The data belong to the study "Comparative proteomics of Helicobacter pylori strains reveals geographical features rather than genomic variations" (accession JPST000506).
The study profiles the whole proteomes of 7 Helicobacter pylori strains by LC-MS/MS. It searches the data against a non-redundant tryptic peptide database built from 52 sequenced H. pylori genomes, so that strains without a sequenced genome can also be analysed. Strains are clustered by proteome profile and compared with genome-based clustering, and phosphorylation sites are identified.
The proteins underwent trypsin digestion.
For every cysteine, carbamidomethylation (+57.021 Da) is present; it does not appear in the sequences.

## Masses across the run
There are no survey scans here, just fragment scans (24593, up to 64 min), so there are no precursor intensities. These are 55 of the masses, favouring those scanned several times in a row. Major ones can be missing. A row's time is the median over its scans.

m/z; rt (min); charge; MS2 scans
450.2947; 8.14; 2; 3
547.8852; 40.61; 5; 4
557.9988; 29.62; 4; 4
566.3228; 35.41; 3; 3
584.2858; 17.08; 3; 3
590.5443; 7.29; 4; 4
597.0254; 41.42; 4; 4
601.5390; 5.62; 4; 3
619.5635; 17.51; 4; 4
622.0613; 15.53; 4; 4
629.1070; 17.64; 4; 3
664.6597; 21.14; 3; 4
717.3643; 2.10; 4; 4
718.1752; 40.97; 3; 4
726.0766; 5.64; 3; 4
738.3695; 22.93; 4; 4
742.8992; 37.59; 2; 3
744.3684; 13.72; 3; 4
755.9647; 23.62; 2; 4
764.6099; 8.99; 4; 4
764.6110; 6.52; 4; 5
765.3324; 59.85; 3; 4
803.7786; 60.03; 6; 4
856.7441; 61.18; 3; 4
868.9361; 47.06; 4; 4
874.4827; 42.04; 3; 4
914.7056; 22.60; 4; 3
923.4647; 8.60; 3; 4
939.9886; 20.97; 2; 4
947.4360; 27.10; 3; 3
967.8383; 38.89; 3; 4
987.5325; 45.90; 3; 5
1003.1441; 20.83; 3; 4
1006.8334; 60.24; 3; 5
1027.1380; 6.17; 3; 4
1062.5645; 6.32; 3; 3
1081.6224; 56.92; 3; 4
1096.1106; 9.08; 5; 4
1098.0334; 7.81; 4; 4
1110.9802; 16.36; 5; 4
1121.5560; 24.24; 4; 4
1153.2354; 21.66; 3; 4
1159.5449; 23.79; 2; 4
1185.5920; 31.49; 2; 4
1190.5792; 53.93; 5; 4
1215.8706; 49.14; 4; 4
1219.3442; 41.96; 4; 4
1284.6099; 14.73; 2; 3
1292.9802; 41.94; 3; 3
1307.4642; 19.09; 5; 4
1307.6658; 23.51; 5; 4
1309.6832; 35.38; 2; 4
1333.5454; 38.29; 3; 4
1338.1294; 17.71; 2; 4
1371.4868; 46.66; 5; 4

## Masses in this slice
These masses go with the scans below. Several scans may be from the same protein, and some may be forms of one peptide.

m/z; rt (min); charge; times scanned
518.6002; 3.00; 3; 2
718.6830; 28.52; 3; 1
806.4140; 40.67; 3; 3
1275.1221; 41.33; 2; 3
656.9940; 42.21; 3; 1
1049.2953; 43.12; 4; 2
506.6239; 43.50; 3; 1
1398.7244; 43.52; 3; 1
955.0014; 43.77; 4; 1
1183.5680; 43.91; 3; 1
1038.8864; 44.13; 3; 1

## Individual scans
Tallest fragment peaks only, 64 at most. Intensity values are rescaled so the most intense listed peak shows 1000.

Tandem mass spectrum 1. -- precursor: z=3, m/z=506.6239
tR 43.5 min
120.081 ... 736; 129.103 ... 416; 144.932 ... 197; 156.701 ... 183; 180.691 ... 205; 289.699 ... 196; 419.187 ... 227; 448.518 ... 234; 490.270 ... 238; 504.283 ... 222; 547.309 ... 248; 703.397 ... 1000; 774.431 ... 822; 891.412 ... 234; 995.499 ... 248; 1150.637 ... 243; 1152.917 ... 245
Top hit: VGFVDIIAGVTVAEK
Confidence: low, 60%
Annotation:
  547.309 y5
  703.397 y7
  774.431 y8
  129.103 a2
  120.081 imm. F

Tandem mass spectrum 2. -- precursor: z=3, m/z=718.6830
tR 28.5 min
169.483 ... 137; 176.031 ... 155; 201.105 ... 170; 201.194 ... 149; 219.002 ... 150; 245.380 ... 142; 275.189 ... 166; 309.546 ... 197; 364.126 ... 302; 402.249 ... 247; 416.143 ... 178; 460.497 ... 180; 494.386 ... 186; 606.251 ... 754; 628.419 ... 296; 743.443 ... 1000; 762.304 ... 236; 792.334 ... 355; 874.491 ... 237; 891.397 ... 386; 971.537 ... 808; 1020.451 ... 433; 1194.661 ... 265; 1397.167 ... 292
Top hit: EN[-17.0265]HLEWVEYPMDILLNR
Confidence: very low, 35%
Close rivals: EN[-17.0265]HLEWVEYPMDILINR, very low, 35%
The I/L forms fit the peaks equally well.
Annotation for the leading candidate:
  402.249 y3
  628.419 y5
  743.443 y6
  874.491 y7
  971.537 y8
  364.126 b3
  606.251 b5
  792.334 b6
  891.397 b7
  1020.451 b8

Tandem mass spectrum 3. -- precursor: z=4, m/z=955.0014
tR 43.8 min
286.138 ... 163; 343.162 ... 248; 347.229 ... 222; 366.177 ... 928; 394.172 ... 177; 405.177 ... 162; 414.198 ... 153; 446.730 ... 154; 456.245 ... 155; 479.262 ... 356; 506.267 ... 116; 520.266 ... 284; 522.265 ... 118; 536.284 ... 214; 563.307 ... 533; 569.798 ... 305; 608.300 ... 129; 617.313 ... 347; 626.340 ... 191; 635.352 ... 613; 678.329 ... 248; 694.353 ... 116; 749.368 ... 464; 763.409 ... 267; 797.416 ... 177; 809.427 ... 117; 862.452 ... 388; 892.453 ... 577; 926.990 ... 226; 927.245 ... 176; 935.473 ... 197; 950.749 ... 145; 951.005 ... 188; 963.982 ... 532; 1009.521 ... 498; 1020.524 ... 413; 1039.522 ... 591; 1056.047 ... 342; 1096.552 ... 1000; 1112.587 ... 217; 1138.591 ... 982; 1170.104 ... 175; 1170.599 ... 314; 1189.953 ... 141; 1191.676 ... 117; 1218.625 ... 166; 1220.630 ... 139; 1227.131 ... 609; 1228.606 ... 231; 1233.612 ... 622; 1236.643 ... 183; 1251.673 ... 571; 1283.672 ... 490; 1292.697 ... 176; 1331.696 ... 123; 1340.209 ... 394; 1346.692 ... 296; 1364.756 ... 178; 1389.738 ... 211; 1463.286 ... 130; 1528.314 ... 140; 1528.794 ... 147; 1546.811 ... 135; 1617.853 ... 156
Top hit: IHDLGVQEFVIINDLALGHDASIIHSFLADSESLK
Confidence: very high, 99%
Annotation:
  347.229 y3
  563.307 y5
  678.329 y6
  749.368 y7
  862.452 y8
  1009.521 y9
  1096.552 y10
  1233.612 y11
  617.313 y11(2+)
  1346.692 y12
  1546.811 y14
  1617.853 y15
  809.427 y15(2+)
  935.473 y17(2+)
  963.982 y18(2+)
  1020.524 y19(2+)
  1056.047 y20(2+)
  1112.587 y21(2+)
  1170.104 y22(2+)
  1227.131 y23(2+)
  1283.672 y24(2+)
  1340.209 y25(2+)
  1389.738 y26(2+)
  1463.286 y27(2+)
  366.177 b3
  479.262 b4
  536.284 b5
  635.352 b6
  763.409 b7
  892.453 b8
  446.730 b8(2+)
  1039.522 b9
  520.266 b9(2+)
  1138.591 b10
  569.798 b10(2+)
  1251.673 b11
  626.340 b11(2+)
  1364.756 b12
  797.416 b14(2+)
  1292.697 b24(2+)
  608.300 y11-H2O(2+)
  1528.794 y14-H2O
  1331.696 y25-NH3(2+)
  1170.599 b22-H2O(2+)
  950.749 p-NH3(4+)
  286.138 internal DLG
  343.162 internal IND
  405.177 internal QEF
  414.198 internal GVQE
  456.245 internal IIND
  951.005 p-NH3(4+) 13C

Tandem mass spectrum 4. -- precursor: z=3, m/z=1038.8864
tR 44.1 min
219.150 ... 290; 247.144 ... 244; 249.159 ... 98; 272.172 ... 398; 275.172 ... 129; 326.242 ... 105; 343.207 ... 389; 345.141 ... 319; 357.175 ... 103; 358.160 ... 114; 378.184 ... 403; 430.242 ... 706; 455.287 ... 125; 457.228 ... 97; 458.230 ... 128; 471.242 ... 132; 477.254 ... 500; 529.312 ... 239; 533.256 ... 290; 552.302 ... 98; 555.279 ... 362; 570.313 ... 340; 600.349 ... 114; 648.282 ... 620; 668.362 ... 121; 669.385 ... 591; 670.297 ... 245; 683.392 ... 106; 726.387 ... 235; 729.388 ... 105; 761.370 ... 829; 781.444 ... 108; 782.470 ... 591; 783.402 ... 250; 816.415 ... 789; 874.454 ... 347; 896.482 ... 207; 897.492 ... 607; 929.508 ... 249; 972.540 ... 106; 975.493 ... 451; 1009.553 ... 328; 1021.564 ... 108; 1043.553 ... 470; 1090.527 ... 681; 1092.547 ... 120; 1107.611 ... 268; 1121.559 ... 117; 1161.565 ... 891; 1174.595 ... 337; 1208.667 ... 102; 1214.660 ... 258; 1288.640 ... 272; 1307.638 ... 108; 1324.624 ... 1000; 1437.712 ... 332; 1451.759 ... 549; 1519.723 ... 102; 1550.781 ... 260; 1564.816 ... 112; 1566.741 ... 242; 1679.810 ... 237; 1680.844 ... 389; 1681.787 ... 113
Top hit: VLLEDVIDPITNEILLYADTLIDEEGAK
Confidence: very high, 99%
Annotation:
  275.172 y3
  533.256 y5
  648.282 y6
  761.370 y7
  874.454 y8
  975.493 y9
  1090.527 y10
  1161.565 y11
  1324.624 y12
  1437.712 y13
  1550.781 y14
  326.242 b3
  455.287 b4
  570.313 b5
  669.385 b6
  782.470 b7
  897.492 b8
  1107.611 b10
  1208.667 b11
  1451.759 b13
  552.302 b5-H2O
  345.141 internal TNE
  357.175 internal NEI
  358.160 internal LED
  457.228 internal LEDV
  471.242 internal LLED
  555.279 internal PITNE
  668.362 internal PITNEI

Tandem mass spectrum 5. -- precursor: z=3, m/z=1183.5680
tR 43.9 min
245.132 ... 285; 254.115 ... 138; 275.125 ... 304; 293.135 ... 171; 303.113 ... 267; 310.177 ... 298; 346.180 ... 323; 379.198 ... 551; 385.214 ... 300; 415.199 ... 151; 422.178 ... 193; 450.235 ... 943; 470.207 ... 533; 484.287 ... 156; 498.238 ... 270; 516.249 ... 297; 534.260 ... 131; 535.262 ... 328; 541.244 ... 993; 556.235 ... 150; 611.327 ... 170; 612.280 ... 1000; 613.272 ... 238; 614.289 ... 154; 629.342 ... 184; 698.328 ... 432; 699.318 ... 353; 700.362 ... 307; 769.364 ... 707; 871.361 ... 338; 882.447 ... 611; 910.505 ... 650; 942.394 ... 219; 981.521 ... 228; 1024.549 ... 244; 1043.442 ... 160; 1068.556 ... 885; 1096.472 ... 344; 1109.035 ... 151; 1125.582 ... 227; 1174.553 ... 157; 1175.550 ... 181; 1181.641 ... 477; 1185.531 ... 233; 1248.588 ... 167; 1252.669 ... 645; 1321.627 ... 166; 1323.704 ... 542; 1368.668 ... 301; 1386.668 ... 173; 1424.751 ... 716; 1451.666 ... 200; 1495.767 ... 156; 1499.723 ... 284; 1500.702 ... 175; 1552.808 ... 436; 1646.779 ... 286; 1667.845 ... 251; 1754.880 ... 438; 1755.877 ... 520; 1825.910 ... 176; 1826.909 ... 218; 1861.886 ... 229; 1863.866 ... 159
Top hit: MITSTIMEFFMGGQLSQFMDQTNPLSEVTHK
Confidence: high, 90%
Annotation:
  385.214 y3
  484.287 y4
  700.362 y6
  910.505 y8
  1024.549 y9
  1125.582 y10
  1368.668 y12
  1499.723 y13
  1646.779 y14
  1861.886 y16
  1109.035 y20(2+)
  1174.553 y21(2+)
  1321.627 y23(2+)
  1451.666 y25(2+)
  245.132 b2
  346.180 b3
  534.260 b5
  415.199 b4-H2O
  516.249 b5-H2O
  629.342 b6-H2O

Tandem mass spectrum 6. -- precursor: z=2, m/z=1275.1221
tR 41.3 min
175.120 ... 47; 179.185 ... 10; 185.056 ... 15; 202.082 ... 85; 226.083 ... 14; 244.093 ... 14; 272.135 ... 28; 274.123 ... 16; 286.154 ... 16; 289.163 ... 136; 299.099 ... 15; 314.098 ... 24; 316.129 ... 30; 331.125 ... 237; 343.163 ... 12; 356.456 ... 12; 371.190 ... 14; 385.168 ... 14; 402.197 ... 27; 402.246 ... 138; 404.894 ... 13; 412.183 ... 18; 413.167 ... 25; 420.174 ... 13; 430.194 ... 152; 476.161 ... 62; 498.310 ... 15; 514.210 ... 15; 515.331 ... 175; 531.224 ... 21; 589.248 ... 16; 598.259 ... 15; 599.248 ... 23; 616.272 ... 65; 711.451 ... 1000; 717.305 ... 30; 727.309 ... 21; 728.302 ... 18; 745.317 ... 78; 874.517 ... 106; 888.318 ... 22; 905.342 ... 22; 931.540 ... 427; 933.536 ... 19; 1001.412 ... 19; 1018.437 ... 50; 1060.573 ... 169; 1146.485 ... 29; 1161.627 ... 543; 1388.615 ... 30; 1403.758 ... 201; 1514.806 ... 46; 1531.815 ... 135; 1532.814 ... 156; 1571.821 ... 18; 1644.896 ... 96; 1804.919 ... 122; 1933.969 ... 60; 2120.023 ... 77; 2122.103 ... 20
Top hit: SNEVWECLQEITEGYPVLLNR
Confidence: very high, 99%
Annotation:
  175.120 y1
  289.163 y2
  402.246 y3
  515.331 y4
  711.451 y6
  874.517 y7
  931.540 y8
  1060.573 y9
  1161.627 y10
  1403.758 y12
  1531.815 y13
  1644.896 y14
  1804.919 y15
  1933.969 y16
  202.082 b2
  331.125 b3
  430.194 b4
  616.272 b5
  745.317 b6
  905.342 b7
  1018.437 b8
  1146.485 b9
  1388.615 b11
  272.135 y2-NH3
  498.310 y4-NH3
  185.056 b2-NH3
  314.098 b3-NH3
  412.183 b4-H2O
  413.167 b4-NH3
  598.259 b5-H2O
  599.248 b5-NH3
  727.309 b6-H2O
  888.318 b7-NH3
  1001.412 b8-NH3
  402.197 a4
  226.083 internal NE-H2O
  244.093 internal NE
  274.123 internal CL
  286.154 internal VW
  316.129 internal WE
  343.163 internal NEV
  371.190 internal LQE
  476.161 internal WEC
  531.224 internal ECLQ
  589.248 internal WECL
  1532.814 y13 13C

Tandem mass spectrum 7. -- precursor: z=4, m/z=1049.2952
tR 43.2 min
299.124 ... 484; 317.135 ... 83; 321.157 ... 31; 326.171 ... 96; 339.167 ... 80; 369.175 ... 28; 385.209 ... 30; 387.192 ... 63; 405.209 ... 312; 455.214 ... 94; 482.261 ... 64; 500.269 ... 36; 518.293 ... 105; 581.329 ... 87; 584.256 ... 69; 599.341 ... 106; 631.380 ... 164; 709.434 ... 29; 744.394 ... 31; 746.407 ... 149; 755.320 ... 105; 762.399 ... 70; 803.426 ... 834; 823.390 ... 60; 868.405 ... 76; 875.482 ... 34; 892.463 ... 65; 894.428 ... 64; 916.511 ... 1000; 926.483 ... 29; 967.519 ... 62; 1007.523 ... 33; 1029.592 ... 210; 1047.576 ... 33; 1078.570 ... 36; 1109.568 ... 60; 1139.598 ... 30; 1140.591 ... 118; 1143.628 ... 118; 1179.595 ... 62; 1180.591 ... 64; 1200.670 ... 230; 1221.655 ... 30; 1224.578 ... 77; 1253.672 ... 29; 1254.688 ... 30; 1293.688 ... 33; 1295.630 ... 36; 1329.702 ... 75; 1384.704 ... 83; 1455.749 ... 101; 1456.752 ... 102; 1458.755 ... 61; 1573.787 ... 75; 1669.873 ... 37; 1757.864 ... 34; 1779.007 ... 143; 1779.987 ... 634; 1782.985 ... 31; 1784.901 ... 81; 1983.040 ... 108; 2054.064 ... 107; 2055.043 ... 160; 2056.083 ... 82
Top hit: VVGETIYLTAIQEDSHIIAPASTPIDEEGNILGDLIETR as its M+1 isotope
Confidence: high, 90%
Annotation:
  405.209 y3
  518.293 y4
  631.380 y5
  746.407 y6
  803.426 y7
  916.511 y8
  1029.592 y9
  1143.628 y10
  1200.670 y11
  1329.702 y12
  1458.755 y13
  1573.787 y14
  892.463 y16(2+)
  385.209 b4
  599.341 b6
  762.399 b7
  875.482 b8
  1047.576 b10
  1983.040 b18
  2054.064 b19
  387.192 y3-H2O
  581.329 b6-H2O
  744.394 b7-H2O
  926.483 b17-H2O(2+)
  326.171 internal PID
  455.214 internal PIDE
  584.256 internal PIDEE

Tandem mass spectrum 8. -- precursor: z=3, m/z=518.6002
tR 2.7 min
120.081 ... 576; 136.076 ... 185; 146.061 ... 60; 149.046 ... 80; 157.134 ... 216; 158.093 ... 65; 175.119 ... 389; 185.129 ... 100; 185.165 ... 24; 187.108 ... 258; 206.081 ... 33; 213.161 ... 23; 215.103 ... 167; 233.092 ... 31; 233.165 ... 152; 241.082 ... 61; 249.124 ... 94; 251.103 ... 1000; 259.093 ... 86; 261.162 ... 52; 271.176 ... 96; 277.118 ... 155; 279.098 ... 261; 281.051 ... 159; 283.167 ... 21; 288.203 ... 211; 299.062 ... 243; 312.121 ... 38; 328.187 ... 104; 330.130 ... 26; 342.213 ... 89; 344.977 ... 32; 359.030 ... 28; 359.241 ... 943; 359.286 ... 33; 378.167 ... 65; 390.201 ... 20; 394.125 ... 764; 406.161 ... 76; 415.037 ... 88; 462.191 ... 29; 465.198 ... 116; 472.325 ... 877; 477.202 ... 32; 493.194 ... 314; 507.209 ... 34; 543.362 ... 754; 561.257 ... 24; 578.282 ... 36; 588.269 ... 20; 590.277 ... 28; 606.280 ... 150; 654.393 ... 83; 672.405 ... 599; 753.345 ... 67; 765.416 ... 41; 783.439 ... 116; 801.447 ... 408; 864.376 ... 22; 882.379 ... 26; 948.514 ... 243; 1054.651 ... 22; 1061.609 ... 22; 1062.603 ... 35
Top hit: DYDVLFEEAIALR
Confidence: very high, 99%
Annotation:
  175.119 y1
  288.203 y2
  359.241 y3
  472.325 y4
  543.362 y5
  672.405 y6
  801.447 y7
  948.514 y8
  1061.609 y9
  279.098 b2
  394.125 b3
  493.194 b4
  606.280 b5
  753.345 b6
  158.093 y1-NH3
  271.176 y2-NH3
  342.213 y3-NH3
  654.393 y6-H2O
  783.439 y7-H2O
  588.269 b5-H2O
  864.376 b7-H2O
  251.103 a2
  465.198 a4
  578.282 a5
  157.134 internal AI-CO
  185.129 internal AI
  185.165 internal VL-CO
  187.108 internal DV-CO
  213.161 internal VL
  215.103 internal DV
  233.165 internal LF-CO
  241.082 internal EE-H2O
  249.124 internal FE-CO
  259.093 internal EE
  261.162 internal LF
  277.118 internal FE
  312.121 internal EEA-H2O
  328.187 internal DVL
  330.130 internal EEA
  378.167 internal YDV
  390.201 internal LFE
  406.161 internal FEE
  477.202 internal FEEA
  120.081 imm. F
  136.076 imm. Y

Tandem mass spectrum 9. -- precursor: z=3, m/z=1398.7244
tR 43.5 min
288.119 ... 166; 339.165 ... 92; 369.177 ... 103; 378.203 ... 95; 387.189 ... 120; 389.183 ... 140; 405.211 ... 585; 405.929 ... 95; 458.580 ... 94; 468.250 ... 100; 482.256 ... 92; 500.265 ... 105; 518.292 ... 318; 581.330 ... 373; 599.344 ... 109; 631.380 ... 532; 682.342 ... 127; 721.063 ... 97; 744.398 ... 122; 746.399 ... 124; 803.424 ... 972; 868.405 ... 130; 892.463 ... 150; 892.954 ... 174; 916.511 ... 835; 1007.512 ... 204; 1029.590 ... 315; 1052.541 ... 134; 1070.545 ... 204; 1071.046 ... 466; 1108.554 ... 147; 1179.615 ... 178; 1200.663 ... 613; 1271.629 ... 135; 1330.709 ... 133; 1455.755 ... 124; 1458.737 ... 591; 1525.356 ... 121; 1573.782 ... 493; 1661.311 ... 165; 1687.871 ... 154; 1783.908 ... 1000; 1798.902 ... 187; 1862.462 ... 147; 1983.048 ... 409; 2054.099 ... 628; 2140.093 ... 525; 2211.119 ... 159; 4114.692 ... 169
Top hit: VVGETIYLTAIQEDSHIIAPASTPIDEEGNILGDLIETR as its M+1 isotope
Confidence: high, 90%
Annotation:
  405.211 y3
  518.292 y4
  631.380 y5
  746.399 y6
  803.424 y7
  916.511 y8
  1029.590 y9
  1200.663 y11
  1458.737 y13
  1573.782 y14
  1783.908 y16
  892.463 y16(2+)
  2140.093 y20
  1070.545 y20(2+)
  2211.119 y21
  599.344 b6
  1983.048 b18
  2054.099 b19
  468.250 b5-H2O
  581.330 b6-H2O
  744.398 b7-H2O
  288.119 internal GET
  378.203 internal TIY
  387.189 internal VGET
  1071.046 y20(2+) 13C

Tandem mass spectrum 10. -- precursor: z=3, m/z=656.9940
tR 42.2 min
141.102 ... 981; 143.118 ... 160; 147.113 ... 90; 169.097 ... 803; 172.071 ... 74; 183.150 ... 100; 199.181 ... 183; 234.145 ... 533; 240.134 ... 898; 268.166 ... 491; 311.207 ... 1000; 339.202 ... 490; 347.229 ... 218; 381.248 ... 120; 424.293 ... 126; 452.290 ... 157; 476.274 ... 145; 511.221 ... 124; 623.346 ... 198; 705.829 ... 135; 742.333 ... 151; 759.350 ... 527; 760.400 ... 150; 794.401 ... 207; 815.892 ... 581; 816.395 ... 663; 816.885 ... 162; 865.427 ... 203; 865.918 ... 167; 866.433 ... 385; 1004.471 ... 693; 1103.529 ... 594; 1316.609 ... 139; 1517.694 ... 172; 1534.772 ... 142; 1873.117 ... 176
Top hit: APAVLGNNEVDEHFELSK
Confidence: very high, 99%
Annotation:
  147.113 y1
  234.145 y2
  347.229 y3
  476.274 y4
  760.400 y6
  1004.471 y8
  1103.529 y9
  1517.694 y13
  759.350 y13(2+)
  815.892 y14(2+)
  865.427 y15(2+)
  169.097 b2
  240.134 b3
  339.202 b4
  452.290 b5
  623.346 b7
  866.433 b9
  141.102 a2
  311.207 a4
  424.293 a5
  172.071 internal GN
  268.166 internal PAV
  381.248 internal PAVL
  816.395 y14(2+) 13C

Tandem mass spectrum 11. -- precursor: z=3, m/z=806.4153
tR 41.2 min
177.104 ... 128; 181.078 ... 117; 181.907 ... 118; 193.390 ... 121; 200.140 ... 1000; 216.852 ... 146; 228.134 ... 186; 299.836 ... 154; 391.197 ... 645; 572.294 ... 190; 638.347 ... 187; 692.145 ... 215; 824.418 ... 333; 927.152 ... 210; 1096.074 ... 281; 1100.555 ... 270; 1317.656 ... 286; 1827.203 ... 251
Top hit: NIYILGEGKEEAYIDAYSLQK
Confidence: high, 90%
Annotation:
  638.347 y5
  824.418 y7
  1100.555 y9
  228.134 b2
  391.197 b3
  1317.656 b12
  200.140 a2

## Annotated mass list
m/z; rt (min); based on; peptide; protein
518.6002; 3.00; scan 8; DYDVLFEEAIALR; ahpC
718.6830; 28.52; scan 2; EN[-17.0265]HLEWVEYPMDILLNR (only a guess); rpoBC, if the peptide is right
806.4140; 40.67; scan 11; NIYILGEGKEEAYIDAYSLQK; a variant or close relative of rpoBC
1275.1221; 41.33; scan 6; SNEVWECLQEITEGYPVLLNR; rpoBC
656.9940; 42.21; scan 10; APAVLGNNEVDEHFELSK; ahpC
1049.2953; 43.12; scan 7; VVGETIYLTAIQEDSHIIAPASTPIDEEGNILGDLIETR as its M+1 isotope; rpoBC
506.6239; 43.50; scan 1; VGFVDIIAGVTVAEK (uncertain); a variant or close relative of rpoBC, if the peptide is right
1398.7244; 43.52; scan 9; VVGETIYLTAIQEDSHIIAPASTPIDEEGNILGDLIETR as its M+1 isotope; rpoBC
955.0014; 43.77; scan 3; IHDLGVQEFVIINDLALGHDASIIHSFLADSESLK; a variant or close relative of rpoBC
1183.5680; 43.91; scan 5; MITSTIMEFFMGGQLSQFMDQTNPLSEVTHK; rpoBC
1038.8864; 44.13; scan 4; VLLEDVIDPITNEILLYADTLIDEEGAK; rpoBC

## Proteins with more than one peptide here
- Scans 3, 4, 5, 6, 7, 9 and 11: 6 peptides of Bifunctional DNA-directed RNA polymerase subunit beta-beta' (rpoBC, O25806) or of its close relatives. Scans 1 and 2 may belong here too.
- Scans 8 and 10: 2 peptides of Alkyl hydroperoxide reductase C (ahpC, P21762). These scans cover residues 12-29 and 112-124 of its 198 residues.